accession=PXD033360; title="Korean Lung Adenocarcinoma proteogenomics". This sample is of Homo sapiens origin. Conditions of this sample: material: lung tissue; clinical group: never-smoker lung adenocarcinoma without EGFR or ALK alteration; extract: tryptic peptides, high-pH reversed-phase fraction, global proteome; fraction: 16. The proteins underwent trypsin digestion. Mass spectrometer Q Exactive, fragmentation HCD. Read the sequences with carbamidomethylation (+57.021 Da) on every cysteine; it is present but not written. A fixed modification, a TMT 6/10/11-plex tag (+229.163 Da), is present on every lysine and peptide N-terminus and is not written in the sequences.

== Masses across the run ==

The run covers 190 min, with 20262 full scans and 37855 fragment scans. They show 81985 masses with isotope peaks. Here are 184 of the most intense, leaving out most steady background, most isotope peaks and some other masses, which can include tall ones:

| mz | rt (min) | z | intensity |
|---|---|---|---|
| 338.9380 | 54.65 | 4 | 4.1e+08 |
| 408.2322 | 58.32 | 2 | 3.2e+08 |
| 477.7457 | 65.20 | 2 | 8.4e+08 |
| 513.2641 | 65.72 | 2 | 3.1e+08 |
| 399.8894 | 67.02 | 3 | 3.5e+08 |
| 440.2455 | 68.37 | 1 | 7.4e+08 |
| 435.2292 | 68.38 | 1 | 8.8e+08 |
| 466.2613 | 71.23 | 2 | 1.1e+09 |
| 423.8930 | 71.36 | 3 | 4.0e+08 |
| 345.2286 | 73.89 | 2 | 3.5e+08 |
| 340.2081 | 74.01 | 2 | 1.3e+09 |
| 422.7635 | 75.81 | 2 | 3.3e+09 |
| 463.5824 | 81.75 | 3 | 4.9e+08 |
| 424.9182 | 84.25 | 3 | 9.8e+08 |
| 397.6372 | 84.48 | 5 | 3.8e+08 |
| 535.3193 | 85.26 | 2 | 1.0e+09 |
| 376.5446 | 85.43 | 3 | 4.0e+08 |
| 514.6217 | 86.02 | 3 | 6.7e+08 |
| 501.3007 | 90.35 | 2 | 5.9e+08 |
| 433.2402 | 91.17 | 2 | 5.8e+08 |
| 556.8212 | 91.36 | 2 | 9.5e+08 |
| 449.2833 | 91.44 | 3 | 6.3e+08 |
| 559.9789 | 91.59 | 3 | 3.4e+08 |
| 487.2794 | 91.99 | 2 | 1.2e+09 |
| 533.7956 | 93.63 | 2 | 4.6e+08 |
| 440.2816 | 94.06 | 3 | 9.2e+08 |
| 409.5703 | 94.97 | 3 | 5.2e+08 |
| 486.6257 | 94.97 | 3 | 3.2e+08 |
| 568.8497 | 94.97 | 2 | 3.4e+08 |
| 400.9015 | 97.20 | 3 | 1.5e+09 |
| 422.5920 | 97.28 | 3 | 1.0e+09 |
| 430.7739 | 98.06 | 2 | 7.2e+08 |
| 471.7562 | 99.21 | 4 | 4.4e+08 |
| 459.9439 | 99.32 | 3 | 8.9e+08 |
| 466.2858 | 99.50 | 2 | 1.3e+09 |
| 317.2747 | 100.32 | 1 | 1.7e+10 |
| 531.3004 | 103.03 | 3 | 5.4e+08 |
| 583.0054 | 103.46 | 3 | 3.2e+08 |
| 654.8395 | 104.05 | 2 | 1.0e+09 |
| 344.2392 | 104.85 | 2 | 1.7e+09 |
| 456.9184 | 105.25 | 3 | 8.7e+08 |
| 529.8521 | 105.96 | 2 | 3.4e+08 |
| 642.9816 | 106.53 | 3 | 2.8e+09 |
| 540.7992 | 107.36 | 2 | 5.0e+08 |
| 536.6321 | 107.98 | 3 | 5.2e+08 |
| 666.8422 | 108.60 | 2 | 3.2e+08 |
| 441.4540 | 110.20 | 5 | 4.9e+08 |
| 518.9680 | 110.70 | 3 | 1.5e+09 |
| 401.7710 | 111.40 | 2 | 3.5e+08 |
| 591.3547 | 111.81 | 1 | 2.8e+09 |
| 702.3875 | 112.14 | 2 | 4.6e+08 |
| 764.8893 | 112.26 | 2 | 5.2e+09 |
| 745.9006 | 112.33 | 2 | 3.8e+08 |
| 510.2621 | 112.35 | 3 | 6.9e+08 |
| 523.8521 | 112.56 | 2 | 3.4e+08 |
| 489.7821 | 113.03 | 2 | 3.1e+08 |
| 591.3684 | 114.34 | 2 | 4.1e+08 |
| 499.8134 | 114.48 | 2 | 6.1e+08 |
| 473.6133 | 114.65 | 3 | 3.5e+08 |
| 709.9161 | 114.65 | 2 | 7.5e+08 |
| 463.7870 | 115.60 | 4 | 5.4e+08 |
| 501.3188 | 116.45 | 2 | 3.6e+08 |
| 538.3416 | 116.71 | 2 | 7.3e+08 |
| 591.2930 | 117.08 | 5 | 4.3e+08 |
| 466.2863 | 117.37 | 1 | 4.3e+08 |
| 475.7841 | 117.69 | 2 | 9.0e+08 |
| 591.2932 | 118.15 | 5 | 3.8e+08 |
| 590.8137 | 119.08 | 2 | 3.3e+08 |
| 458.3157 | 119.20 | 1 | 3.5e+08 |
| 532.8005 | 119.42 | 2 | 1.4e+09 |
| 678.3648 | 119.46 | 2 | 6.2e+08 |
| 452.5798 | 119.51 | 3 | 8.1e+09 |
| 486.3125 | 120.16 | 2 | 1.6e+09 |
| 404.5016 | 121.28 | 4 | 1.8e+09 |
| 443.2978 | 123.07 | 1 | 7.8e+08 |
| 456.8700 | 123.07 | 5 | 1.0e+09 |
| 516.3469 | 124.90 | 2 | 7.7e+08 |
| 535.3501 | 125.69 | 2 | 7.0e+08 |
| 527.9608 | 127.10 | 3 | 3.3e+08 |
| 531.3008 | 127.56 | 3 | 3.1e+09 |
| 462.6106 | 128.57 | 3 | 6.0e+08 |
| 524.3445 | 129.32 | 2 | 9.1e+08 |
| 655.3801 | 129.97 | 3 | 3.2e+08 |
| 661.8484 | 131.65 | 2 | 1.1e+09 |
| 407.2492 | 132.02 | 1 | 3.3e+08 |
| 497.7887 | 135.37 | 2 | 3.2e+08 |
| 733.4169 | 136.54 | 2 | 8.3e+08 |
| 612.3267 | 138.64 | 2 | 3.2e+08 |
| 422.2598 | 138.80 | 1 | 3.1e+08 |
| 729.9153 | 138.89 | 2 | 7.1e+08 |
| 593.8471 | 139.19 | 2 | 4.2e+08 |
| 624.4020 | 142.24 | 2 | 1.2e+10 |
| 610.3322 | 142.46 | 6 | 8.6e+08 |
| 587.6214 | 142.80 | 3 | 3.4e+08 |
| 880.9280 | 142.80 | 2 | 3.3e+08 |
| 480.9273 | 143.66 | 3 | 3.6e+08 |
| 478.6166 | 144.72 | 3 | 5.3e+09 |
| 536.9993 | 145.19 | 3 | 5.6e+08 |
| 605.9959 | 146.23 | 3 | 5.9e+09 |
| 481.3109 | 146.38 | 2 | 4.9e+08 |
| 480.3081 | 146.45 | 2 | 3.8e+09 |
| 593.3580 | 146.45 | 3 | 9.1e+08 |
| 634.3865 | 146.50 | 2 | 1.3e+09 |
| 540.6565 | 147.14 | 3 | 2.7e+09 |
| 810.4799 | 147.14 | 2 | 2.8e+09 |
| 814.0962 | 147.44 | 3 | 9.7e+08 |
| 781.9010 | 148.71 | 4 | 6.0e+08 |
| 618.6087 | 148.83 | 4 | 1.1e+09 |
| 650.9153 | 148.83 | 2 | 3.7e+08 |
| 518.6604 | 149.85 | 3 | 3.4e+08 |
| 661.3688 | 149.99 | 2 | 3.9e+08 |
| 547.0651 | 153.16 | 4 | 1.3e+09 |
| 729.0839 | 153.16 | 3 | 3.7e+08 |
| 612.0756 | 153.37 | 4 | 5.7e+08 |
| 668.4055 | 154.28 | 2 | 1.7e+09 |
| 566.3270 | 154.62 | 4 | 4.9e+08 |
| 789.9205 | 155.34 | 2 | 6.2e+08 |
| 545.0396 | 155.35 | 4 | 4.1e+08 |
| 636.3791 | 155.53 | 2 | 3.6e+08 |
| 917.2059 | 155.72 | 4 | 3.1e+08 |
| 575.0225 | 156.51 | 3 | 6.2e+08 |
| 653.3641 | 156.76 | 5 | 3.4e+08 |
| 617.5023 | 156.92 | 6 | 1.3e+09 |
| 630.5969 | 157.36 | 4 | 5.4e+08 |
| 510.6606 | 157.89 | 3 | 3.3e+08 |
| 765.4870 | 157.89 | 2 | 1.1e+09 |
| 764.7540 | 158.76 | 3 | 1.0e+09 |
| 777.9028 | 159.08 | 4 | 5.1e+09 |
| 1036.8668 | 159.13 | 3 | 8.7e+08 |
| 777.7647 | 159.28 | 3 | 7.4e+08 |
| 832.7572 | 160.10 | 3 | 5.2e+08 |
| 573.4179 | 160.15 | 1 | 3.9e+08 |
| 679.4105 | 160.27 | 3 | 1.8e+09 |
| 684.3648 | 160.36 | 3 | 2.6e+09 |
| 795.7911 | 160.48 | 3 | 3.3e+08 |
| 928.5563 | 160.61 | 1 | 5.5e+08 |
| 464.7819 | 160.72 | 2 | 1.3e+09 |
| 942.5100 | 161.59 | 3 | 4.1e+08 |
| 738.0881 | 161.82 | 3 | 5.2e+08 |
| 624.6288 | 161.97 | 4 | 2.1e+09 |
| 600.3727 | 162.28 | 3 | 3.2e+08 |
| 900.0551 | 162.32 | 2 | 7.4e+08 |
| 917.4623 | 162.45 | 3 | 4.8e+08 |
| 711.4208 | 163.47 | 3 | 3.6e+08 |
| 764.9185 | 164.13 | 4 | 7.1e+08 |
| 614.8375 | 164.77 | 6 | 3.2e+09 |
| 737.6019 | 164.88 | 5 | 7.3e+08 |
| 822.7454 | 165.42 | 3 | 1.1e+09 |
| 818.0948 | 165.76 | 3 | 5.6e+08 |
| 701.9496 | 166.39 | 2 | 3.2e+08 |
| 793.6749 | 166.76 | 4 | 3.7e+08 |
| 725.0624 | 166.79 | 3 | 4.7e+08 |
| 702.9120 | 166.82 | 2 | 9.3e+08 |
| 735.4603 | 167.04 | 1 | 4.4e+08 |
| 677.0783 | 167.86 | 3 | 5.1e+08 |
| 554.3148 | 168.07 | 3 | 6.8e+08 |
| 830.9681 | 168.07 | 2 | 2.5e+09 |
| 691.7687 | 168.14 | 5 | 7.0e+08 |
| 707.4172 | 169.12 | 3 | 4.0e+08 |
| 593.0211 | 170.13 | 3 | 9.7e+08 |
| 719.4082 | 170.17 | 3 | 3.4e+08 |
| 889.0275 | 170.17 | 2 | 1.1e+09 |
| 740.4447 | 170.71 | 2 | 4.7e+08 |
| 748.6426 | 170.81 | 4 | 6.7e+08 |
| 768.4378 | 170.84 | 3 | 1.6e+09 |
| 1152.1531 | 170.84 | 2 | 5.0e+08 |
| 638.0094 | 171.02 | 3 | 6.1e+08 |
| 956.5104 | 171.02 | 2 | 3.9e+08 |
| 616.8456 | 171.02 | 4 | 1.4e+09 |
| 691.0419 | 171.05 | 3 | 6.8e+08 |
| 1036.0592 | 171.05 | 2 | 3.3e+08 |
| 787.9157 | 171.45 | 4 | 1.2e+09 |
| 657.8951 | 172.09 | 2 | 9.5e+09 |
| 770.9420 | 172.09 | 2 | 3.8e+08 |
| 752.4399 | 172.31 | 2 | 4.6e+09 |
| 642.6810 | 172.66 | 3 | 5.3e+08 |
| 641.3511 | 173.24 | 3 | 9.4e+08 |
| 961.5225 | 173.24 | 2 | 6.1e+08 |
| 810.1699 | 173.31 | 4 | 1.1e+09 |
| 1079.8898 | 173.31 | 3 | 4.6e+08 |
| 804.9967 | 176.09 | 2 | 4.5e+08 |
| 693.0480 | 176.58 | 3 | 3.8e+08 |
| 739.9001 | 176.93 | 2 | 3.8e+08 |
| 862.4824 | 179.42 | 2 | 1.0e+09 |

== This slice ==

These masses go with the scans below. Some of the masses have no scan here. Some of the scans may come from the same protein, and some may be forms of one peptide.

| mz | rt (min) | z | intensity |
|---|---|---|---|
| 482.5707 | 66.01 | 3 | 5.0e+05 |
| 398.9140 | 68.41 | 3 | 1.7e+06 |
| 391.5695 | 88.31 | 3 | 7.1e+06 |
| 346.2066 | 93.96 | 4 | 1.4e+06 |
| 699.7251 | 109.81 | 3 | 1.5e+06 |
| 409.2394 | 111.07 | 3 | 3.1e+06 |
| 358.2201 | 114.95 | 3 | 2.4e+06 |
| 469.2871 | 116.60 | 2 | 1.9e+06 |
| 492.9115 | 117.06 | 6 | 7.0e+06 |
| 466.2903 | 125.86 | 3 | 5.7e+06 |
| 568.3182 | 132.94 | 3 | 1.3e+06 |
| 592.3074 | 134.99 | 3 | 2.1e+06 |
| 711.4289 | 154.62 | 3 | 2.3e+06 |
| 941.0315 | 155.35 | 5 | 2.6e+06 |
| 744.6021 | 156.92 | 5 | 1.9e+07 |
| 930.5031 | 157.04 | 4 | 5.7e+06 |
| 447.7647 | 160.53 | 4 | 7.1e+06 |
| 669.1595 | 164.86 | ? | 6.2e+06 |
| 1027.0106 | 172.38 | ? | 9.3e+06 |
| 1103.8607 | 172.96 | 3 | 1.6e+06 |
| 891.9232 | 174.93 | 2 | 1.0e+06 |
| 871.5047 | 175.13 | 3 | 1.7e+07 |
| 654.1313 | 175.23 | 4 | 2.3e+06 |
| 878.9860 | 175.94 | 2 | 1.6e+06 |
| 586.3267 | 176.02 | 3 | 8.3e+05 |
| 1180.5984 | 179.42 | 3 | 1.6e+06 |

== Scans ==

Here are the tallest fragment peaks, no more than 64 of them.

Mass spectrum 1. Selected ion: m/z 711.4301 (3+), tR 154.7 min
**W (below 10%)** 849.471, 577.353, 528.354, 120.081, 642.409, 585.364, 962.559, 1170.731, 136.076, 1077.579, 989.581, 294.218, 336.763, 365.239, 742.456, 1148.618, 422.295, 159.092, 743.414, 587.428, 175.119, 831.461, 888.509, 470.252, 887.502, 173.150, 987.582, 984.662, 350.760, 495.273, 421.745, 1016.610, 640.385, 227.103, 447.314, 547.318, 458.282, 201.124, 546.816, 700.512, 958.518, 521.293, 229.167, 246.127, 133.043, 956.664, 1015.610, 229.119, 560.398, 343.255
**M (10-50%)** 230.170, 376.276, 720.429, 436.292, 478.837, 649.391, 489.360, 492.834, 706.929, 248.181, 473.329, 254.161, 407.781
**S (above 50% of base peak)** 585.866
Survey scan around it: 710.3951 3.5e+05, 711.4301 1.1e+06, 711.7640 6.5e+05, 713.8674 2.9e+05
Ion assignments: 376.276 [y1+]; 489.360 [y2+]; 649.391 [y3+]; 720.429 [y4+]; 849.471 [y5+]; 962.559 [y6+]; 1077.579 [y7+]; 1148.618 [y8+]; 587.428 [b1+]; 294.218 [b1++]; 700.512 [b2+]; 350.760 [b2++]; 407.781 [b3++]; 436.292 [b4++]; 984.662 [b5+]; 492.834 [b5++]; 528.354 [b6++]; 1170.731 [b7+]; 585.866 [b7++]; 642.409 [b8++]; 706.929 [b9++]; 831.461 [y5-H2O+]; 577.353 [b7-NH3++]; 956.664 [a5+]; 201.124 [internal-DL-CO]; 229.119 [internal-DL]; 133.043 [imm C(cam)]; 230.170 [whole tag]
Sequences that fit: {"KLNGLADLEACIK": 0.99}
From: Prolyl endopeptidase-like (PREPL, Q4J6C6)

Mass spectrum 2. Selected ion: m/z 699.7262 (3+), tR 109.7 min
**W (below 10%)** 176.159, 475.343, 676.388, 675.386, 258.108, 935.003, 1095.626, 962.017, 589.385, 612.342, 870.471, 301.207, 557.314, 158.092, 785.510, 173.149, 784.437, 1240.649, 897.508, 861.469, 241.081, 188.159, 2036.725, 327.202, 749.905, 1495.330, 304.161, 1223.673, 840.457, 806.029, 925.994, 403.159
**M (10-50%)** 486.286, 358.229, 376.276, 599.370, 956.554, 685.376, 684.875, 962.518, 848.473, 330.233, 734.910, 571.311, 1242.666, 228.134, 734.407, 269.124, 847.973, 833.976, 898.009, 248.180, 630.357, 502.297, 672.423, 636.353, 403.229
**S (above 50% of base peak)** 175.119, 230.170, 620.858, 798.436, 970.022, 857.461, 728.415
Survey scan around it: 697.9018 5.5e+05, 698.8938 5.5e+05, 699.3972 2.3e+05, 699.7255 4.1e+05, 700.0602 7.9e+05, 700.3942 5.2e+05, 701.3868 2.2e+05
Ion assignments: 175.119 [y1+]; 304.161 [y2+]; 403.229 [y3+]; 502.297 [y4+]; 630.357 [y5+]; 956.554 [y8+]; 685.376 [y11++]; 749.905 [y12++]; 870.471 [y14++]; 358.229 [b1+]; 486.286 [b2+]; 599.370 [b3+]; 728.415 [b4+]; 857.461 [b5+]; 571.311 [b7++]; 684.875 [b9++]; 734.407 [b10++]; 798.436 [b11++]; 847.973 [b12++]; 897.508 [b13++]; 962.017 [b14++]; 158.092 [y1-NH3+]; 612.342 [y5-H2O+]; 840.457 [y7-NH3+]; 1095.626 [y9-NH3+]; 861.469 [y14-H2O++]; 1223.673 [b8-NH3+]; 330.233 [a1+]; 228.134 [internal-VQ]; 258.108 [internal-EQ]; 327.202 [internal-VQV]; 230.170 [whole tag]; 734.910 [b10++ isotope]; 848.473 [b12++ isotope]
Sequences that fit: {"QQIEEQRVQVQVVER": 0.99}
From: Flotillin-1 (FLOT1, O75955)

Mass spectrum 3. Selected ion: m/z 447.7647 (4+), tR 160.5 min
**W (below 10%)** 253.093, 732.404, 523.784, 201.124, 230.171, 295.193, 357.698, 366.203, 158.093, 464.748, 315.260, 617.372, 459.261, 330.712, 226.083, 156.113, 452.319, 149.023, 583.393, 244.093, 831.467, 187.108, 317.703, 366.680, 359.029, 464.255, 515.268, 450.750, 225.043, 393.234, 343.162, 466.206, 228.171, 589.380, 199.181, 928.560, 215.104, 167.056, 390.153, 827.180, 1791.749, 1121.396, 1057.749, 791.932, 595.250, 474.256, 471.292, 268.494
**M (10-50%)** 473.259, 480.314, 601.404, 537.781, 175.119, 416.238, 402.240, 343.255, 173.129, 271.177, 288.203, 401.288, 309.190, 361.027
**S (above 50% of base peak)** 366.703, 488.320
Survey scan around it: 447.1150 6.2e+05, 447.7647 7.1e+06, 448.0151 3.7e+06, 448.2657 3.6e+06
Ion assignments: 175.119 [y1+]; 288.203 [y2+]; 401.288 [y3+]; 488.320 [y4+]; 601.404 [y5+]; 343.255 [b1+]; 480.314 [b2+]; 617.372 [b3+]; 309.190 [b3++]; 732.404 [b4+]; 366.703 [b4++]; 831.467 [b5+]; 416.238 [b5++]; 473.259 [b6++]; 537.781 [b7++]; 158.093 [y1-NH3+]; 271.177 [y2-NH3+]; 471.292 [y4-NH3+]; 583.393 [y5-H2O+]; 357.698 [b4-H2O++]; 464.255 [b6-H2O++]; 464.748 [b6-NH3++]; 315.260 [a1+]; 452.319 [a2+]; 589.380 [a3+]; 173.129 [internal-LS-CO]; 187.108 [internal-DV-CO]; 201.124 [internal-LS]; 215.104 [internal-DV]; 226.083 [internal-NE-H2O]; 244.093 [internal-NE]; 253.093 [internal-HD]; 343.162 [internal-VNE]; 390.153 [internal-HHD]; 466.206 [internal-HDVN]; 230.171 [whole tag]
Sequences that fit: {"IHHDVNELLSLLR": 0.99}
From: Gamma-tubulin complex component 2 (TUBGCP2, Q9BSJ2)

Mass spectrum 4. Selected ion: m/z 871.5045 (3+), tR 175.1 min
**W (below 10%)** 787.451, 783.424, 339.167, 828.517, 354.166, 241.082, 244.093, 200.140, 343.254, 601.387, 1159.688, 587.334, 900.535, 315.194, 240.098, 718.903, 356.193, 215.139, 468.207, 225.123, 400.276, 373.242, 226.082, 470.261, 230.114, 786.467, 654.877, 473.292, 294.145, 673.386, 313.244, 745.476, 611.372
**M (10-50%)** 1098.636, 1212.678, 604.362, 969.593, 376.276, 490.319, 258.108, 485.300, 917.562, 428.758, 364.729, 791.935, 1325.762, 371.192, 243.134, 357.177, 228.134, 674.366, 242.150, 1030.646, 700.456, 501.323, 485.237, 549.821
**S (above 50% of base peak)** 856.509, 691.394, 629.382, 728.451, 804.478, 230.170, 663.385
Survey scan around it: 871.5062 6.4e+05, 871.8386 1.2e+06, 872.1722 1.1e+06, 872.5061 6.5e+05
Ion assignments: 376.276 [y1+]; 490.319 [y2+]; 604.362 [y3+]; 691.394 [y4+]; 804.478 [y5+]; 917.562 [y6+]; 1030.646 [y7+]; 1159.688 [y8+]; 343.254 [b1+]; 400.276 [b2+]; 501.323 [b3+]; 629.382 [b4+]; 728.451 [b5+]; 856.509 [b6+]; 969.593 [b7+]; 1098.636 [b8+]; 1212.678 [b9+]; 1325.762 [b10+]; 473.292 [y2-NH3+]; 587.334 [y3-NH3+]; 673.386 [y4-H2O+]; 674.366 [y4-NH3+]; 786.467 [y5-H2O+]; 787.451 [y5-NH3+]; 900.535 [y6-NH3+]; 611.372 [b4-H2O+]; 601.387 [a4+]; 700.456 [a5+]; 828.517 [a6+]; 200.140 [internal-QV-CO]; 215.139 [internal-LE-CO]; 225.123 [internal-LE-H2O]; 226.082 [internal-EN-H2O]; 228.134 [internal-QV]; 230.114 [internal-TQ]; 240.098 [internal-QE-H2O]; 242.150 [internal-QL]; 243.134 [internal-LE]; 244.093 [internal-EN]; 258.108 [internal-QE]; 339.167 [internal-LEN-H2O]; 356.193 [internal-QVQ]; 357.177 [internal-LEN]; 371.192 [internal-QLE]; 470.261 [internal-VQLE]; 485.237 [internal-QLEN]; 230.170 [whole tag]
Sequences that fit: {"LGTQVQLENLQELLLSNNK": 0.99}
From: Toll-like receptor 3 (TLR3, O15455)

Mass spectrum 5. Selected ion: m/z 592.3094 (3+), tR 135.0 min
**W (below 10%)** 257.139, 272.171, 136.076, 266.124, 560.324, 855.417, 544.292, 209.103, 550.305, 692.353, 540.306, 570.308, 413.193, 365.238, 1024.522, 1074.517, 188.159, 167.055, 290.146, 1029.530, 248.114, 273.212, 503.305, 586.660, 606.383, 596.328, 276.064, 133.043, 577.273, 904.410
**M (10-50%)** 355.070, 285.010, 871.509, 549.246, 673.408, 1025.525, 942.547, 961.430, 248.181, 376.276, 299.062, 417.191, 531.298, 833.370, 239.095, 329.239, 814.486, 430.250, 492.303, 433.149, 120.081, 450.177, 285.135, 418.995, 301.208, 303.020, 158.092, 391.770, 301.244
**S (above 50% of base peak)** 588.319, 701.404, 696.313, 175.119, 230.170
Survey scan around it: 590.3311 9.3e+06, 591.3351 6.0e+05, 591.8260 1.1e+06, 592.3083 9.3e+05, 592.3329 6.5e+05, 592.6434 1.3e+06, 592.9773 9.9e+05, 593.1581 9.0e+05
Ion assignments: 175.119 [y1+]; 290.146 [y2+]; 450.177 [y3+]; 549.246 [y4+]; 696.313 [y5+]; 833.370 [y6+]; 417.191 [y6++]; 904.410 [y7+]; 961.430 [y8+]; 1074.517 [y9+]; 301.208 [b1+]; 430.250 [b2+]; 531.298 [b3+]; 588.319 [b4+]; 701.404 [b5+]; 814.486 [b6+]; 871.509 [b7+]; 942.547 [b8+]; 540.306 [b9++]; 158.092 [y1-NH3+]; 433.149 [y3-NH3+]; 266.124 [y4-H2O++]; 570.308 [b4-H2O+]; 273.212 [a1+]; 503.305 [a3+]; 560.324 [a4+]; 673.408 [a5+]; 209.103 [internal-AH]; 257.139 [internal-HF-CO]; 276.064 [internal-CD]; 285.135 [internal-HF]; 413.193 [internal-GAHF]; 120.081 [imm F]; 133.043 [imm C(cam)]; 230.170 [whole tag]
Sequences that fit: {"AETGLLGAHFVCDR": 0.99}
From: Cytochrome b-c1 complex subunit 1, mitochondrial (UQCRC1, P31930)

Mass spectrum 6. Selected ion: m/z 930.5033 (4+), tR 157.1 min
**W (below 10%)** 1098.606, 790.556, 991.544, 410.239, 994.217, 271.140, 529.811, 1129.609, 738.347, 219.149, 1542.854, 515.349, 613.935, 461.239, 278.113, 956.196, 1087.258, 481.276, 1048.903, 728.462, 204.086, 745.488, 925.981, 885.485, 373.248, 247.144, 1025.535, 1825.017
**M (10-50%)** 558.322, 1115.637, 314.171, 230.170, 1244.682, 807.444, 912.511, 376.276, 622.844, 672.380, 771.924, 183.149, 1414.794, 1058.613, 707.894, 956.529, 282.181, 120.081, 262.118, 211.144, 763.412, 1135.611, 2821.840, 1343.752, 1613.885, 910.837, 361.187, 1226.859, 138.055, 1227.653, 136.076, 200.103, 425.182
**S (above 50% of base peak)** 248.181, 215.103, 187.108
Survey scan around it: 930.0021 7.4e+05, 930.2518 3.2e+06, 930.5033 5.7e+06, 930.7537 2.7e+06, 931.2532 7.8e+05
Ion assignments: 376.276 [y1+]; 745.488 [y4+]; 373.248 [y4++]; 1058.613 [y7+]; 529.811 [y7++]; 1115.637 [y8+]; 558.322 [y8++]; 1244.682 [y9+]; 622.844 [y9++]; 1343.752 [y10+]; 672.380 [y10++]; 1414.794 [y11+]; 707.894 [y11++]; 1542.854 [y12+]; 771.924 [y12++]; 1613.885 [y13+]; 807.444 [y13++]; 912.511 [y15++]; 991.544 [y17++]; 515.349 [y2-NH3+]; 728.462 [y4-NH3+]; 1098.606 [y8-NH3+]; 1227.653 [y9-NH3+]; 763.412 [y12-NH3++]; 183.149 [internal-PL-CO]; 200.103 [internal-AQ]; 211.144 [internal-PL]; 219.149 [internal-VF-CO]; 247.144 [internal-VF]; 262.118 [internal-FN]; 271.140 [internal-AQA]; 278.113 [internal-NY]; 282.181 [internal-PLA]; 361.187 [internal-VFN]; 410.239 [internal-PLAQ]; 425.182 [internal-FNY]; 481.276 [internal-PLAQA]; 120.081 [imm F]; 136.076 [imm Y]; 230.170 [whole tag]
Sequences that fit: {"DVVFNYLHATAFQGTPLAQAVEGPSENVRK at M+2": 0.85, "something else": 0.15}
From: Cytochrome b-c1 complex subunit 1, mitochondrial (UQCRC1, P31930)

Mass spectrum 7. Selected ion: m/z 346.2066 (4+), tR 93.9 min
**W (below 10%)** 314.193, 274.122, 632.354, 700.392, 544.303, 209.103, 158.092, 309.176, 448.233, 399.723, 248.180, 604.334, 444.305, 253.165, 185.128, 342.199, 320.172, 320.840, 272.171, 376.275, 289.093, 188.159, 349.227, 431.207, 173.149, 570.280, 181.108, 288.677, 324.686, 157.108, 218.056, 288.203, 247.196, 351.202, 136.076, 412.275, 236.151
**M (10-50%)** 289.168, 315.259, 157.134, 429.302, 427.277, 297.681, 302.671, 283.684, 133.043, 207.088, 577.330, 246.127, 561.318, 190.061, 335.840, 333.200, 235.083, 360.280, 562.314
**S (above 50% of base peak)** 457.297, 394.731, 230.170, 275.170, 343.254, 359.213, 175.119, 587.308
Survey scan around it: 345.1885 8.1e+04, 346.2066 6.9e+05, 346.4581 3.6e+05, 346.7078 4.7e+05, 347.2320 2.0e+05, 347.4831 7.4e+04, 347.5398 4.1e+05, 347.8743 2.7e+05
Ion assignments: 175.119 [y1+]; 444.305 [y3+]; 604.334 [y4+]; 302.671 [y4++]; 359.213 [y5++]; 394.731 [y6++]; 309.176 [y7+++]; 343.254 [b1+]; 457.297 [b2+]; 297.681 [b3++]; 333.200 [b4++]; 157.108 [y1-H2O+]; 158.092 [y1-NH3+]; 314.193 [y2-NH3+]; 427.277 [y3-NH3+]; 587.308 [y4-NH3+]; 700.392 [y5-NH3+]; 577.330 [b3-NH3+]; 288.677 [b3-H2O++]; 289.168 [b3-NH3++]; 324.686 [b4-NH3++]; 315.259 [a1+]; 429.302 [a2+]; 157.134 [internal-AL-CO]; 181.108 [internal-HA-CO]; 185.128 [internal-AL]; 209.103 [internal-HA]; 246.127 [internal-LC-CO]; 274.122 [internal-LC]; 133.043 [imm C(cam)]; 230.170 [whole tag]
Sequences that fit: {"LNHALCLRR": 0.99}
From: Toll-like receptor 3 (TLR3, O15455)

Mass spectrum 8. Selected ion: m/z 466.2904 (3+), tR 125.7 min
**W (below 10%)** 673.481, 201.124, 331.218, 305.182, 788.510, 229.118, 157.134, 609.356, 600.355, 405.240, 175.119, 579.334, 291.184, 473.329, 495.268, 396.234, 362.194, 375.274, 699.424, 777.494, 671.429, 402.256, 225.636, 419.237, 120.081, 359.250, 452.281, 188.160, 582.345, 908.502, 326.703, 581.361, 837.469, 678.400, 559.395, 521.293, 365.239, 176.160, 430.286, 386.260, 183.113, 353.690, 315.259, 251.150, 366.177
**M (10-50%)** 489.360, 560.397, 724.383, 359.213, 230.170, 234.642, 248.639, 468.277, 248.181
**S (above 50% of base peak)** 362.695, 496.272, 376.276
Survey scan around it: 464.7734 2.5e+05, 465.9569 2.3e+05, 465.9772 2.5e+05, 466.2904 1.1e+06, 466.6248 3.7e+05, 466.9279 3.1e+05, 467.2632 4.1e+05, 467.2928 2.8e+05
Ion assignments: 376.276 [y1+]; 489.360 [y2+]; 560.397 [y3+]; 673.481 [y4+]; 788.510 [y5+]; 359.213 [b1+]; 496.272 [b2+]; 248.639 [b2++]; 609.356 [b3+]; 305.182 [b3++]; 724.383 [b4+]; 362.695 [b4++]; 837.469 [b5+]; 419.237 [b5++]; 908.502 [b6+]; 359.250 [y1-NH3+]; 353.690 [b4-H2O++]; 331.218 [a1+]; 468.277 [a2+]; 581.361 [a3+]; 201.124 [internal-LD-CO]; 229.118 [internal-LD]; 251.150 [internal-HL]; 366.177 [internal-HLD]; 230.170 [whole tag]
Sequences that fit: {"EHLDIAIK": 0.99}
From: Regulator of microtubule dynamics protein 2 (RMDN2, Q96LZ7)

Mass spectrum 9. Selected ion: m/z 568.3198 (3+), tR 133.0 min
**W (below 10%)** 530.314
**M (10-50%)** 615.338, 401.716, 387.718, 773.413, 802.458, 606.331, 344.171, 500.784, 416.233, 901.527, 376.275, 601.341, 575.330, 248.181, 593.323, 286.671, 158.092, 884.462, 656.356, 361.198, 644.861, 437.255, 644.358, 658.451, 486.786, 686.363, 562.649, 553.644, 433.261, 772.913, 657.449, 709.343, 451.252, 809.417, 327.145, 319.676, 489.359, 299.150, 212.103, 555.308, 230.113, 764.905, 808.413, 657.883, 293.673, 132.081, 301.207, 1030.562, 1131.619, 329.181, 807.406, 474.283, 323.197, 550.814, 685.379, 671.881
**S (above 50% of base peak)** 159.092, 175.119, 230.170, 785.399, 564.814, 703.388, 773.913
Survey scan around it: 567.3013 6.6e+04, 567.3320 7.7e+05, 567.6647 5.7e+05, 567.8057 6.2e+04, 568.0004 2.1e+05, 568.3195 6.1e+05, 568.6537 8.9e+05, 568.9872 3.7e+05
Ion assignments: 175.119 [y1+]; 361.198 [y2+]; 474.283 [y3+]; 575.330 [y4+]; 703.388 [y5+]; 802.458 [y6+]; 901.527 [y7+]; 1030.562 [y8+]; 1131.619 [y9+]; 644.358 [y10++]; 301.207 [b1+]; 416.233 [b2+]; 286.671 [b3++]; 401.716 [b5++]; 451.252 [b6++]; 500.784 [b7++]; 564.814 [b8++]; 615.338 [b9++]; 671.881 [b10++]; 158.092 [y1-NH3+]; 344.171 [y2-NH3+]; 685.379 [y5-H2O+]; 686.363 [y5-NH3+]; 555.308 [b3-NH3+]; 656.356 [b4-NH3+]; 785.399 [b5-NH3+]; 884.462 [b6-NH3+]; 606.331 [b9-H2O++]; 562.649 [p-NH3+++]; 212.103 [internal-QT-H2O]; 230.113 [internal-QT]; 329.181 [internal-VQT]; 159.092 [imm W]; 230.170 [whole tag]; 644.861 [y10++ isotope]
Sequences that fit: {"ADRTEVVQTLWR": 0.99}
From: Ribosome assembly protein METTL17, mitochondrial (METTL17, Q9H7H0)

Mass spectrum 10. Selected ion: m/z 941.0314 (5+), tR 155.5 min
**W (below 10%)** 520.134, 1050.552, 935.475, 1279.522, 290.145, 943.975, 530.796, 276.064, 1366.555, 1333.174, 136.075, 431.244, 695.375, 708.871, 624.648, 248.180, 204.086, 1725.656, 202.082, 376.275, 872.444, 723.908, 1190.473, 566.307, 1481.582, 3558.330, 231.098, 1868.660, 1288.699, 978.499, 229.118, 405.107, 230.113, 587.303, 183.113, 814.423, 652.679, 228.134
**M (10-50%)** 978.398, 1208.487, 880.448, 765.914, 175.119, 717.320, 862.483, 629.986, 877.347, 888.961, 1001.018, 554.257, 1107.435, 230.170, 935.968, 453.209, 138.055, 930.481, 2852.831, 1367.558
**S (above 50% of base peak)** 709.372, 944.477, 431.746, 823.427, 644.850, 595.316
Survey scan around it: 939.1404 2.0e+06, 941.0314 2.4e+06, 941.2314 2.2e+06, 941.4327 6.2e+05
Ion assignments: 175.119 [y1+]; 290.145 [y2+]; 453.209 [y3+]; 554.257 [y4+]; 717.320 [y5+]; 877.347 [y6+]; 978.398 [y7+]; 1107.435 [y8+]; 1208.487 [y9+]; 1279.522 [y10+]; 1366.555 [y11+]; 1481.582 [y12+]; 1725.656 [y14+]; 862.483 [b3+]; 431.746 [b3++]; 530.796 [b5++]; 595.316 [b6++]; 1288.699 [b7+]; 644.850 [b7++]; 709.372 [b8++]; 765.914 [b9++]; 823.427 [b10++]; 880.448 [b11++]; 944.477 [b12++]; 1001.018 [b13++]; 1050.552 [b14++]; 1190.473 [y9-H2O+]; 1868.660 [y15-NH3+]; 814.423 [b10-H2O++]; 935.475 [b12-H2O++]; 935.968 [b12-NH3++]; 202.082 [internal-SN]; 228.134 [internal-NI]; 229.118 [internal-EV]; 230.113 [internal-TQ]; 231.098 [internal-TE]; 276.064 [internal-CD]; 405.107 [internal-CDE]; 520.134 [internal-CDED]; 136.075 [imm Y]; 230.170 [whole tag]; 1367.558 [y11+ isotope]
Sequences that fit: {"KCDPTEVELDNQIVTATQSNICDEDSATETCYTYDR at M+1": 0.85, "KCDPTEVELDNQIVTATQSN(+0.98)ICDEDSATETCYTYDR": 0.10}
The 1 Da shift has two readings: isotope or deamidation.
From: Immunoglobulin J chain (JCHAIN, P01591)

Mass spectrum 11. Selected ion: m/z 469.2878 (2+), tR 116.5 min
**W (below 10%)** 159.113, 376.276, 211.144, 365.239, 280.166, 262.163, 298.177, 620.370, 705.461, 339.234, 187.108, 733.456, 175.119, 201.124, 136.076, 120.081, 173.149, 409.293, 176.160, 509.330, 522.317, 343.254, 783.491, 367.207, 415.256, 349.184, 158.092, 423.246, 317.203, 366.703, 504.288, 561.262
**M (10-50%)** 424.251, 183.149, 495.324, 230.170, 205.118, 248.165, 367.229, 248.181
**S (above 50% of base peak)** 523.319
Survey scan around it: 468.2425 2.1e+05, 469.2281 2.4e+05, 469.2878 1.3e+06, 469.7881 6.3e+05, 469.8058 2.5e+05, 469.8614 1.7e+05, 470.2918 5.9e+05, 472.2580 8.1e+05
Ion assignments: 205.118 [y2+]; 415.256 [y4+]; 367.229 [b1+]; 424.251 [b2+]; 523.319 [b3+]; 620.370 [b4+]; 733.456 [b5+]; 187.108 [y2-H2O+]; 339.234 [a1+]; 495.324 [a3+]; 705.461 [a5+]; 183.149 [internal-PI-CO]; 201.124 [internal-IS]; 211.144 [internal-PI]; 280.166 [internal-PIS-H2O]; 298.177 [internal-PIS]; 230.170 [whole tag]
Sequences that fit: {"HGVPISV": 0.90}
From: Flotillin-1 (FLOT1, O75955)

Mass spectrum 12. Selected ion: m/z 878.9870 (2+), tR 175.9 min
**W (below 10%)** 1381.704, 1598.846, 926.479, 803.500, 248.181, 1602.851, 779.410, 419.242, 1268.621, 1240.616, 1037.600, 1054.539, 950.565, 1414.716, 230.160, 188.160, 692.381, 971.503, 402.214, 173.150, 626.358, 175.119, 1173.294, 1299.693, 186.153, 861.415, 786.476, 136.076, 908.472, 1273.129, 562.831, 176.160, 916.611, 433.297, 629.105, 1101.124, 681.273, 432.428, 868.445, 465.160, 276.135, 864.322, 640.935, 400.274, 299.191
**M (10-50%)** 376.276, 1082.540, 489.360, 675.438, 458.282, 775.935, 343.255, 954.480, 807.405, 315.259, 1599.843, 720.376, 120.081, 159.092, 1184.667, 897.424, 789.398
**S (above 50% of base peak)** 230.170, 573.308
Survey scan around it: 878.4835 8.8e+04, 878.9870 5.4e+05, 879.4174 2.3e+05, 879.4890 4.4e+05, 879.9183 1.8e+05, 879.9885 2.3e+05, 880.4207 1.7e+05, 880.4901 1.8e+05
Ion assignments: 376.276 [y1+]; 489.360 [y2+]; 675.438 [y3+]; 803.500 [y4+]; 950.565 [y5+]; 1037.600 [y6+]; 1184.667 [y7+]; 1299.693 [y8+]; 1414.716 [y9+]; 343.255 [b1+]; 458.282 [b2+]; 573.308 [b3+]; 720.376 [b4+]; 807.405 [b5+]; 954.480 [b6+]; 1082.540 [b7+]; 1268.621 [b8+]; 1381.704 [b9+]; 786.476 [y4-NH3+]; 789.398 [b5-H2O+]; 315.259 [a1+]; 692.381 [a4+]; 779.410 [a5+]; 926.479 [a6+]; 1054.539 [a7+]; 1240.616 [a8+]; 276.135 [internal-FQ]; 465.160 [internal-DDFS]; 120.081 [imm F]; 159.092 [imm W]; 230.170 [whole tag]
Sequences that fit: {"IDDFSFQWLK": 0.99}
From: Toll-like receptor 3 (TLR3, O15455)

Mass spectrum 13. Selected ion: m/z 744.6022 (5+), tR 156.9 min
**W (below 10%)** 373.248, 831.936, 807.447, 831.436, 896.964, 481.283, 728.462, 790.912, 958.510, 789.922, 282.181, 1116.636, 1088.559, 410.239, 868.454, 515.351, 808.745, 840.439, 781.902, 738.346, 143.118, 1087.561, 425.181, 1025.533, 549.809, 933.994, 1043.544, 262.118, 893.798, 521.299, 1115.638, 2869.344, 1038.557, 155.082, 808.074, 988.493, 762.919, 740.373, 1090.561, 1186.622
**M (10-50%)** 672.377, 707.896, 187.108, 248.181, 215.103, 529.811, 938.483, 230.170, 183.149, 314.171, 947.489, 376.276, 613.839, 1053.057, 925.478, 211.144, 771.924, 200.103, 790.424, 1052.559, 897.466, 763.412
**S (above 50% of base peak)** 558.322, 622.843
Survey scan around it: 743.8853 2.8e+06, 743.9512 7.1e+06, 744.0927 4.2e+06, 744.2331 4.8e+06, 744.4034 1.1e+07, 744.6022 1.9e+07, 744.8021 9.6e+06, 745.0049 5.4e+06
Ion assignments: 376.276 [y1+]; 373.248 [y4++]; 481.283 [y6++]; 529.811 [y7++]; 1115.638 [y8+]; 558.322 [y8++]; 622.843 [y9++]; 672.377 [y10++]; 707.896 [y11++]; 771.924 [y12++]; 807.447 [y13++]; 868.454 [b13++]; 896.964 [b14++]; 947.489 [b15++]; 1052.559 [b17++]; 515.351 [y2-NH3+]; 728.462 [y4-NH3+]; 521.299 [y7-NH3++]; 549.809 [y8-NH3++]; 613.839 [y9-H2O++]; 762.919 [y12-H2O++]; 763.412 [y12-NH3++]; 938.483 [b15-H2O++]; 1043.544 [b17-H2O++]; 155.082 [internal-GP]; 183.149 [internal-PL-CO]; 200.103 [internal-AQ]; 211.144 [internal-PL]; 262.118 [internal-FN]; 282.181 [internal-PLA]; 410.239 [internal-PLAQ]; 425.181 [internal-FNY]; 230.170 [whole tag]; 897.466 [b14++ isotope]; 1053.057 [b17++ isotope]; 1116.636 [y8+ isotope]
Sequences that fit: {"DVVFNYLHATAFQGTPLAQAVEGPSENVRK at M+2": 0.90}
From: Cytochrome b-c1 complex subunit 1, mitochondrial (UQCRC1, P31930)

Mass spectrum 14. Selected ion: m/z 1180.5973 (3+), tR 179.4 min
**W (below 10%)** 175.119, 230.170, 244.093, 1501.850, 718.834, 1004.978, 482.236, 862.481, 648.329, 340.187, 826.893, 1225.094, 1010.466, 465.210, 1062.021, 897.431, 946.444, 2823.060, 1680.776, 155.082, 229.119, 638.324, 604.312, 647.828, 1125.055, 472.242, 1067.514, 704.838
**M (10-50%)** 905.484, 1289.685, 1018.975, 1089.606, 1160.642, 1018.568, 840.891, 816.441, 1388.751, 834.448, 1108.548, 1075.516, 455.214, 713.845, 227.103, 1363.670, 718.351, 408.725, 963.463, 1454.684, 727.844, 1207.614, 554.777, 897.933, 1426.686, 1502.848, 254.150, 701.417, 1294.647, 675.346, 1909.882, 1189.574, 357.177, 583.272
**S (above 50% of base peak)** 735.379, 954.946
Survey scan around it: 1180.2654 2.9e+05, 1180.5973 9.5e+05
Ion assignments: 175.119 [y1+]; 482.236 [y4+]; 638.324 [y6+]; 735.379 [y7+]; 834.448 [y8+]; 905.484 [y9+]; 1018.568 [y10+]; 1089.606 [y11+]; 1160.642 [y12+]; 1289.685 [y13+]; 1388.751 [y14+]; 1501.850 [y15+]; 701.417 [b4+]; 816.441 [b5+]; 408.725 [b5++]; 1108.548 [b7+]; 554.777 [b7++]; 1207.614 [b8+]; 604.312 [b8++]; 1294.647 [b9+]; 647.828 [b9++]; 1454.684 [b10+]; 727.844 [b10++]; 1680.776 [b12+]; 840.891 [b12++]; 897.431 [b13++]; 954.946 [b14++]; 1018.975 [b15++]; 1075.516 [b16++]; 1125.055 [b17++]; 1189.574 [b18++]; 1225.094 [b19++]; 465.210 [y4-NH3+]; 718.351 [y7-NH3+]; 718.834 [b10-H2O++]; 1010.466 [b15-NH3++]; 1426.686 [a10+]; 155.082 [internal-PG]; 227.103 [internal-PE]; 229.119 [internal-EV]; 244.093 [internal-DQ]; 254.150 [internal-VPG]; 340.187 [internal-PEL]; 357.177 [internal-LDQ]; 455.214 [internal-PELD]; 583.272 [internal-PELDQ]; 230.170 [whole tag]; 648.329 [b9++ isotope]; 897.933 [b13++ isotope]; 1502.848 [y15+ isotope]
Sequences that fit: {"SLRDDYEVSCPELDQLVEAALAVPGVYGSR at M+2": 0.99}
From: Galactokinase (GALK1, P51570)

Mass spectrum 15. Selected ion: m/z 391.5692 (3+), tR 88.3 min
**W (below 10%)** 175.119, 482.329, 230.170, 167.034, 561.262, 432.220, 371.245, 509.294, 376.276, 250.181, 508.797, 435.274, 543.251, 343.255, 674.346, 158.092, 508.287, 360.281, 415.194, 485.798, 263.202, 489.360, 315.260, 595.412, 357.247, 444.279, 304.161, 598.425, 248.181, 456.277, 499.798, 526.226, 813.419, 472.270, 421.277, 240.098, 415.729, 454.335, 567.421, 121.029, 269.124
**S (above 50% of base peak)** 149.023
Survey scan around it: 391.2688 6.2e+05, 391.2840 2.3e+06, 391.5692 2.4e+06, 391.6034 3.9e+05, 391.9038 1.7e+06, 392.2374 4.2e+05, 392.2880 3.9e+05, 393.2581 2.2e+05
Ion assignments: 175.119 [y1+]; 304.161 [y2+]; 432.220 [y3+]; 561.262 [y4+]; 674.346 [y5+]; 415.729 [y6++]; 343.255 [b1+]; 250.181 [b2++]; 371.245 [b4++]; 435.274 [b5++]; 499.798 [b6++]; 158.092 [y1-NH3+]; 415.194 [y3-NH3+]; 543.251 [y4-H2O+]; 813.419 [y6-NH3+]; 482.329 [b2-NH3+]; 595.412 [b3-NH3+]; 315.260 [a1+]; 230.170 [whole tag]
Sequences that fit: {"IRIEQER": 0.90, "LRLEQER": 0.10}
I/L variants: identical fragment masses.
From: SAFB-like transcription modulator (SLTM, Q9NWH9) (or a close relative)

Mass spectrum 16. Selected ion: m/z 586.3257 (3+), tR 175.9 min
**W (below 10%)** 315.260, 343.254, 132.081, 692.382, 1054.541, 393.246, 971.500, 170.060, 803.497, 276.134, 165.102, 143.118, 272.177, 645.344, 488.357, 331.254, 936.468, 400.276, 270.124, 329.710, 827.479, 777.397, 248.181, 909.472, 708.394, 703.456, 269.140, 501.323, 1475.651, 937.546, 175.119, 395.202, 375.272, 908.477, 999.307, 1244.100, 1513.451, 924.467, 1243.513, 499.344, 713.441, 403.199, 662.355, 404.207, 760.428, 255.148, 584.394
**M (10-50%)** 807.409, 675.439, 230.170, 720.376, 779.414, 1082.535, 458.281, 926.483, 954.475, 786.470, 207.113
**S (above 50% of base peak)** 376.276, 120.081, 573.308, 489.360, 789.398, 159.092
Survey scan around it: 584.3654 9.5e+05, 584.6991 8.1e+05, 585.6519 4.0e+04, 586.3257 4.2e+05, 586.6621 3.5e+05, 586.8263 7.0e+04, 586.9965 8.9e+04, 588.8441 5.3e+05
The same neutral mass as scan 12, in a different charge state and at about the same time. Shared peaks include scan 12's b4+, b5+, b6+, b7+, y1+, y2+, y3+ and y4+.
Ion assignments: 376.276 [y1+]; 489.360 [y2+]; 675.439 [y3+]; 803.497 [y4+]; 343.254 [b1+]; 458.281 [b2+]; 573.308 [b3+]; 720.376 [b4+]; 807.409 [b5+]; 954.475 [b6+]; 1082.535 [b7+]; 329.710 [y3-NH3++]; 786.470 [y4-NH3+]; 789.398 [b5-H2O+]; 936.468 [b6-H2O+]; 315.260 [a1+]; 692.382 [a4+]; 779.414 [a5+]; 926.483 [a6+]; 1054.541 [a7+]; 276.134 [internal-FQ]; 120.081 [imm F]; 159.092 [imm W]; 230.170 [whole tag]
Sequences that fit: {"IDDFSFQWLK": 0.99}
From: Toll-like receptor 3 (TLR3, O15455)
Apparently also in the isolation window: VAIAENLLDVIK/3 at m/z 586.04, with 400.276 [b2+]; 584.394 [b4+]; 703.456 [y4+]; 713.441 [b5+]; 827.479 [b6+]

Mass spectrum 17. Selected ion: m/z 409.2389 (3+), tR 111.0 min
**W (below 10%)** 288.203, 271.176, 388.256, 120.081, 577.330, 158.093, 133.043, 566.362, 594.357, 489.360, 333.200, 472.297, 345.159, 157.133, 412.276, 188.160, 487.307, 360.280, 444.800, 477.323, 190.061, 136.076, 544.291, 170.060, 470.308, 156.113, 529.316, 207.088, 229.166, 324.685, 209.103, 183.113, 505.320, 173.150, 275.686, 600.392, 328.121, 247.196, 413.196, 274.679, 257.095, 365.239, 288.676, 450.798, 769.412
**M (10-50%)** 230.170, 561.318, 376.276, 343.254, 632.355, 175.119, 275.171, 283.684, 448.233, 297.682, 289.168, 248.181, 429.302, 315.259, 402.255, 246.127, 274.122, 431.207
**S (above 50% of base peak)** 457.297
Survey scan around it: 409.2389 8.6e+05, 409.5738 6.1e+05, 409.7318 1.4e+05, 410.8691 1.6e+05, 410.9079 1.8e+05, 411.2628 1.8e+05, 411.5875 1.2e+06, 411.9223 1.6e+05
Against scan 7, this peptide measures about 156.10 Da lighter. Recurring here: scan 7's b1+, b2+, b3++, b4++ and y1+. Moved by the same mass: that scan's y3+ to 288.203 (y2+ here), y4+ to 448.233 (y3+ here).
Ion assignments: 175.119 [y1+]; 288.203 [y2+]; 448.233 [y3+]; 561.318 [y4+]; 632.355 [y5+]; 769.412 [y6+]; 343.254 [b1+]; 457.297 [b2+]; 594.357 [b3+]; 297.682 [b3++]; 333.200 [b4++]; 158.093 [y1-NH3+]; 271.176 [y2-NH3+]; 431.207 [y3-NH3+]; 544.291 [y4-NH3+]; 577.330 [b3-NH3+]; 288.676 [b3-H2O++]; 289.168 [b3-NH3++]; 324.685 [b4-NH3++]; 315.259 [a1+]; 429.302 [a2+]; 566.362 [a3+]; 209.103 [internal-HA]; 246.127 [internal-LC-CO]; 274.122 [internal-LC]; 345.159 [internal-ALC]; 133.043 [imm C(cam)]; 230.170 [whole tag]
Sequences that fit: {"LNHALCLR": 0.99}
From: Toll-like receptor 3 (TLR3, O15455)

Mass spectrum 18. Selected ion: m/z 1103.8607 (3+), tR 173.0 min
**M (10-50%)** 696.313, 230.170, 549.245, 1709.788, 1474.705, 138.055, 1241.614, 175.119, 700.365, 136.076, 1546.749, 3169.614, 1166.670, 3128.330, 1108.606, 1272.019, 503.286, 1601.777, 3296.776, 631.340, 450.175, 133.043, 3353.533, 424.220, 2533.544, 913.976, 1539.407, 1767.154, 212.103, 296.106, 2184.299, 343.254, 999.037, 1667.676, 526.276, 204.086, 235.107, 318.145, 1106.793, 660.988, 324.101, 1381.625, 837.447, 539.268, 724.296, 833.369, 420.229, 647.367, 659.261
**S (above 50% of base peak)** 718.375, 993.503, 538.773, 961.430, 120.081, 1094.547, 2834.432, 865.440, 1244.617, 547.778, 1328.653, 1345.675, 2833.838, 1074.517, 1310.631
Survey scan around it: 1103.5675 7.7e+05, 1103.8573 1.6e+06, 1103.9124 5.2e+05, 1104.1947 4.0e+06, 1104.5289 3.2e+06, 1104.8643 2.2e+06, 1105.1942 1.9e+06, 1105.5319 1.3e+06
Compared with scan 5, this peptide measures about 1534.65 Da heavier. Recurring here: that scan's y1+, y3+, y4+, y5+, y6+, y8+ and y9+.
Ion assignments: 175.119 [y1+]; 450.175 [y3+]; 549.245 [y4+]; 696.313 [y5+]; 833.369 [y6+]; 961.430 [y8+]; 1074.517 [y9+]; 1244.617 [y11+]; 1345.675 [y12+]; 1474.705 [y13+]; 343.254 [b1+]; 503.286 [b2+]; 631.340 [b3+]; 718.375 [b4+]; 865.440 [b5+]; 993.503 [b6+]; 1094.547 [b7+]; 1241.614 [b8+]; 1328.653 [b9+]; 1601.777 [b11+]; 700.365 [b4-H2O+]; 1310.631 [b9-H2O+]; 837.447 [a5+]; 235.107 [internal-SF]; 296.106 [internal-CY-CO]; 324.101 [internal-CY]; 120.081 [imm F]; 133.043 [imm C(cam)]; 136.076 [imm Y]; 230.170 [whole tag]
Sequences that fit: {"LCQSFQTFSICYAETGLLGAHFVCDR": 0.99}
From: Cytochrome b-c1 complex subunit 1, mitochondrial (UQCRC1, P31930)

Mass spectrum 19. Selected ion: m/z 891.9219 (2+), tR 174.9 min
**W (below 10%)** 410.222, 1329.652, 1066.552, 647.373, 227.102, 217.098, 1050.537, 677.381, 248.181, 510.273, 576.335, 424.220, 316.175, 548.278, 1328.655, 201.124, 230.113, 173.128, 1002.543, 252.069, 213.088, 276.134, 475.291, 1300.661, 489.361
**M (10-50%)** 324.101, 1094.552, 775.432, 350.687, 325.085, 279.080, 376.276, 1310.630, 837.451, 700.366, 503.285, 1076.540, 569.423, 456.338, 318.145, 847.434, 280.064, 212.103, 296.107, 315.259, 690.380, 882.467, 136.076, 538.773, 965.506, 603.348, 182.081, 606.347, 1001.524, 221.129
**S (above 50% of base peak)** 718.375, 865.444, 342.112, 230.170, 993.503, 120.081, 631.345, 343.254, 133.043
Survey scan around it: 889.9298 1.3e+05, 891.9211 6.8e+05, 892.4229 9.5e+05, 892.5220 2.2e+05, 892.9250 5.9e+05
Relative to scan 18, the neutral mass is about 1526.73 Da lighter. Recurring here: that scan's b1+, b2+, b3+, b4+, b5+, b6+, b7+ and b9+.
Ion assignments: 182.081 [y1+]; 342.112 [y2+]; 343.254 [b1+]; 503.285 [b2+]; 631.345 [b3+]; 718.375 [b4+]; 865.444 [b5+]; 993.503 [b6+]; 1094.552 [b7+]; 1328.655 [b9+]; 324.101 [y2-H2O+]; 700.366 [b4-H2O+]; 847.434 [b5-H2O+]; 1076.540 [b7-H2O+]; 1310.630 [b9-H2O+]; 315.259 [a1+]; 475.291 [a2+]; 603.348 [a3+]; 690.380 [a4+]; 837.451 [a5+]; 965.506 [a6+]; 1066.552 [a7+]; 1300.661 [a9+]; 173.128 [internal-SI-CO]; 201.124 [internal-SI]; 212.103 [internal-QT-H2O]; 230.113 [internal-QT]; 276.134 [internal-FQ]; 120.081 [imm F]; 133.043 [imm C(cam)]; 136.076 [imm Y]; 230.170 [whole tag]; 1329.652 [b9+ isotope]
Sequences that fit: {"LCQSFQTFSICY": 0.99}
From: Cytochrome b-c1 complex subunit 1, mitochondrial (UQCRC1, P31930)

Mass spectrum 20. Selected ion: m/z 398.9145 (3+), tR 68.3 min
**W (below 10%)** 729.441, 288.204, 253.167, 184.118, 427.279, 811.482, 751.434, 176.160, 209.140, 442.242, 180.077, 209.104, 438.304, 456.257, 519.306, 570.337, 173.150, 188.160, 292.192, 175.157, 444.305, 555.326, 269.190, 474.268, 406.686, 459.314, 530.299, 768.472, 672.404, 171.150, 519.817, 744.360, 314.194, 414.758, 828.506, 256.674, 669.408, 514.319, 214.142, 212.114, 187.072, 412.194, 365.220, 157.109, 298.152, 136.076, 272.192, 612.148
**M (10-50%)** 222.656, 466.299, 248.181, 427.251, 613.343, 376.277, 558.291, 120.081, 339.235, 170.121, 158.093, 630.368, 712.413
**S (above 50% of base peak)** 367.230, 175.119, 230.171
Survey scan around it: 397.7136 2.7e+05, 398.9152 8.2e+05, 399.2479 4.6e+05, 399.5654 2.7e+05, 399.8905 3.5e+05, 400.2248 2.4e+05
Ion assignments: 175.119 [y1+]; 444.305 [y3+]; 222.656 [y3++]; 630.368 [y5+]; 729.441 [y6+]; 365.220 [y6++]; 828.506 [y7+]; 414.758 [y7++]; 367.230 [b1+]; 184.118 [b1++]; 466.299 [b2+]; 751.434 [b5+]; 157.109 [y1-H2O+]; 158.093 [y1-NH3+]; 314.194 [y2-NH3+]; 427.279 [y3-NH3+]; 214.142 [y3-NH3++]; 613.343 [y5-NH3+]; 712.413 [y6-NH3+]; 811.482 [y7-NH3+]; 339.235 [a1+]; 438.304 [a2+]; 187.072 [internal-GE]; 456.257 [internal-GEIR]; 230.171 [whole tag]
Sequences that fit: {"HVVGEIRR": 0.99}
From: Galactokinase (GALK1, P51570)

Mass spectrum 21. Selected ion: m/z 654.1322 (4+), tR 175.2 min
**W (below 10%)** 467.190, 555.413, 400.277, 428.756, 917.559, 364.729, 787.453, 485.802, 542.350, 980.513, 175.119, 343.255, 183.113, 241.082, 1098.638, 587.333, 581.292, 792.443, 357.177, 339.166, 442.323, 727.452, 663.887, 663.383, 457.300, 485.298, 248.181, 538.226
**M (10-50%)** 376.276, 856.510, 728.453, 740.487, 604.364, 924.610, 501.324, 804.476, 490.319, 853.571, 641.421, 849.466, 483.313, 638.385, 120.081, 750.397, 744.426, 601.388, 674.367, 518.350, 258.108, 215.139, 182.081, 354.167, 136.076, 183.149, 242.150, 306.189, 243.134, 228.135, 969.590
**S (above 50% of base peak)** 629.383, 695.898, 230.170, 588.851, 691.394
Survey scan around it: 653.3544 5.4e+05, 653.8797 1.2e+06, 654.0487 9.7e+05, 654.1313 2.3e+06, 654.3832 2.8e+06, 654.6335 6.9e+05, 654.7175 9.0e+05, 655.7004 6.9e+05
Ion assignments: 376.276 [y1+]; 490.319 [y2+]; 604.364 [y3+]; 691.394 [y4+]; 804.476 [y5+]; 917.559 [y6+]; 343.255 [b1+]; 400.277 [b2+]; 501.324 [b3+]; 629.383 [b4+]; 728.453 [b5+]; 856.510 [b6+]; 969.590 [b7+]; 1098.638 [b8+]; 587.333 [y3-NH3+]; 674.367 [y4-NH3+]; 787.453 [y5-NH3+]; 483.313 [b3-H2O+]; 601.388 [a4+]; 215.139 [internal-LE-CO]; 228.135 [internal-QV]; 242.150 [internal-QL]; 243.134 [internal-LE]; 258.108 [internal-QE]; 339.166 [internal-LEN-H2O]; 357.177 [internal-LEN]; 230.170 [whole tag]
Sequences that fit: {"LGTQVQLENLQELLLSNNK at M+1": 0.99}
From: Toll-like receptor 3 (TLR3, O15455)

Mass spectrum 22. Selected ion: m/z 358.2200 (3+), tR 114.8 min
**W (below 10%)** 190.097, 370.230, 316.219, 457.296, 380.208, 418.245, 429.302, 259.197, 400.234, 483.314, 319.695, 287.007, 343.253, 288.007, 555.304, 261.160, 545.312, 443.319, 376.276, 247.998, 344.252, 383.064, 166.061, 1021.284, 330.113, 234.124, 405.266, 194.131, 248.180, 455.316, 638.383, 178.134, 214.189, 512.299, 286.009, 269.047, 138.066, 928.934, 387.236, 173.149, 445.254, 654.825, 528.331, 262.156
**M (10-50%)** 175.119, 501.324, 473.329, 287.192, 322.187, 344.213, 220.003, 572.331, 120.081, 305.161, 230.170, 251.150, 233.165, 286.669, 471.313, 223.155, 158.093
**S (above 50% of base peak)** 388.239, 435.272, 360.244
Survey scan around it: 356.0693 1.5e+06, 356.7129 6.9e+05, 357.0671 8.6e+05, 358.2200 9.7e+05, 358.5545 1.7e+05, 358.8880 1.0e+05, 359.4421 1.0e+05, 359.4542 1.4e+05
Ion assignments: 175.119 [y1+]; 322.187 [y2+]; 435.272 [y3+]; 572.331 [y4+]; 286.669 [y4++]; 287.192 [b1+]; 388.239 [b2+]; 501.324 [b3+]; 638.383 [b4+]; 319.695 [b4++]; 158.093 [y1-NH3+]; 305.161 [y2-NH3+]; 418.245 [y3-NH3+]; 555.304 [y4-NH3+]; 370.230 [b2-H2O+]; 483.314 [b3-H2O+]; 259.197 [a1+]; 360.244 [a2+]; 473.329 [a3+]; 223.155 [internal-IH-CO]; 233.165 [internal-LF-CO]; 251.150 [internal-IH]; 261.160 [internal-LF]; 120.081 [imm F]; 230.170 [whole tag]
Sequences that fit: {"GTIHLFR": 0.50, "GTIHIFR": 0.45}
I/L variants: identical fragment masses.
From: E3 ubiquitin-protein ligase TRIM56 (TRIM56, Q9BRZ2) (or a close relative)

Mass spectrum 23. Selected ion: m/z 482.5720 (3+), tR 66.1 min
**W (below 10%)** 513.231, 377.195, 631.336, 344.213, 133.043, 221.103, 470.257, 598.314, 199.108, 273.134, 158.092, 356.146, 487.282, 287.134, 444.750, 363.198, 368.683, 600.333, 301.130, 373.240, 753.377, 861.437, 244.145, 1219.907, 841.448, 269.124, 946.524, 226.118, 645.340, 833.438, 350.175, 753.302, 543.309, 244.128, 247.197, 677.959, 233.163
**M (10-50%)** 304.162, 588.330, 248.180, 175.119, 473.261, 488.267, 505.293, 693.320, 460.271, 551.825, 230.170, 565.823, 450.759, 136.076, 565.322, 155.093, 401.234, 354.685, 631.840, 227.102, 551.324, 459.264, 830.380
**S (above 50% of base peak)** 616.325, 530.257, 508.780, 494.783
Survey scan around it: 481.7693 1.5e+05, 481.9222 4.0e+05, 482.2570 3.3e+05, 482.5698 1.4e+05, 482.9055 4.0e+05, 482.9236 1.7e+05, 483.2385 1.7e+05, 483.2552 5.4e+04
Ion assignments: 175.119 [y1+]; 304.162 [y2+]; 530.257 [y4+]; 693.320 [y5+]; 830.380 [y6+]; 344.213 [b2+]; 401.234 [b3+]; 488.267 [b4+]; 616.325 [b5+]; 753.377 [b6+]; 377.195 [b6++]; 158.092 [y1-NH3+]; 287.134 [y2-NH3+]; 513.231 [y4-NH3+]; 470.257 [b4-H2O+]; 598.314 [b5-H2O+]; 368.683 [b6-NH3++]; 373.240 [a3+]; 460.271 [a4+]; 588.330 [a5+]; 199.108 [internal-PE-CO]; 227.102 [internal-PE]; 273.134 [internal-HY-CO]; 301.130 [internal-HY]; 356.146 [internal-PEE]; 136.076 [imm Y]; 230.170 [whole tag]
Sequences that fit: {"GGGSQHYPEER": 0.99}
From: SAFB-like transcription modulator (SLTM, Q9NWH9)

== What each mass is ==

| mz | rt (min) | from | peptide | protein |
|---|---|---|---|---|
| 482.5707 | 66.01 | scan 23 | GGGSQHYPEER | SLTM |
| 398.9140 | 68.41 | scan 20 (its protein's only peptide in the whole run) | HVVGEIRR | GALK1 (rests on one peptide) |
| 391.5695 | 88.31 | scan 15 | IRIEQER | SLTM (or a close relative) |
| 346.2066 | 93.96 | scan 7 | LNHALCLRR | TLR3 |
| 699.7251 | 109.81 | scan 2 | QQIEEQRVQVQVVER | FLOT1 |
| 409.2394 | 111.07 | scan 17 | LNHALCLR | TLR3 |
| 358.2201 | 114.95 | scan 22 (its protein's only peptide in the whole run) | GTIHLFR (I or L uncertain) | TRIM56 (or a close relative) (rests on one peptide) |
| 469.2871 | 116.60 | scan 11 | HGVPISV | FLOT1 |
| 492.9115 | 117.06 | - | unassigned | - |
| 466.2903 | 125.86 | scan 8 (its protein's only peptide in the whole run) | EHLDIAIK | RMDN2 (rests on one peptide) |
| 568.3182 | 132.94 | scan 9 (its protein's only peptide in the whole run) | ADRTEVVQTLWR | METTL17 (rests on one peptide) |
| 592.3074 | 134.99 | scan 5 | AETGLLGAHFVCDR | UQCRC1 |
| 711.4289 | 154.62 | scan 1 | KLNGLADLEACIK | PREPL |
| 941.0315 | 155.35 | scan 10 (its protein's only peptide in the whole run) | KCDPTEVELDNQIVTATQSNICDEDSATETCYTYDR at M+1 | JCHAIN (rests on one peptide) |
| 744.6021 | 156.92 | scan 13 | DVVFNYLHATAFQGTPLAQAVEGPSENVRK at M+2 | UQCRC1 |
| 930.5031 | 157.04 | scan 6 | DVVFNYLHATAFQGTPLAQAVEGPSENVRK at M+2 | UQCRC1 |
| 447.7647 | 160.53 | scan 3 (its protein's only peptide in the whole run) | IHHDVNELLSLLR | TUBGCP2 (rests on one peptide) |
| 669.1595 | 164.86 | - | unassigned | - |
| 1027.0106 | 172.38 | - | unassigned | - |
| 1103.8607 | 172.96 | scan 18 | LCQSFQTFSICYAETGLLGAHFVCDR | UQCRC1 |
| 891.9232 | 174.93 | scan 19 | LCQSFQTFSICY | UQCRC1 |
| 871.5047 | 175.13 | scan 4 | LGTQVQLENLQELLLSNNK | TLR3 |
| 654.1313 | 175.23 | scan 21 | LGTQVQLENLQELLLSNNK at M+1 | TLR3 |
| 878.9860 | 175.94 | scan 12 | IDDFSFQWLK | TLR3 |
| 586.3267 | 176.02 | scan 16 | IDDFSFQWLK | TLR3 |
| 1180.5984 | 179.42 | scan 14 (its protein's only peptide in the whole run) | SLRDDYEVSCPELDQLVEAALAVPGVYGSR at M+2 | GALK1 (rests on one peptide) |

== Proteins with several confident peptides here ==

- Scans 2 and 11: 2 peptides of Flotillin-1 (FLOT1, O75955). These scans cover residues 59-65 and 247-261 of its 427 residues.
- Scans 4, 7, 12, 16, 17 and 21: 4 peptides of Toll-like receptor 3 (TLR3, O15455). These scans cover residues 164-182, 346-355 and 860-868 of its 904 residues.
- Scans 5, 6, 13, 18 and 19: 4 peptides of Cytochrome b-c1 complex subunit 1, mitochondrial (UQCRC1, P31930). These scans cover residues 181-210 and 337-362 of its 480 residues.
- Scans 14 and 20: 2 peptides of Galactokinase (GALK1, P51570). These scans cover residues 280-287 and 313-342 of its 392 residues.
- Scans 15 and 23: 2 peptides of SAFB-like transcription modulator (SLTM, Q9NWH9). These scans cover residues 689-695 and 941-951 of its 1034 residues. 1 of the peptides could also come from a close relative.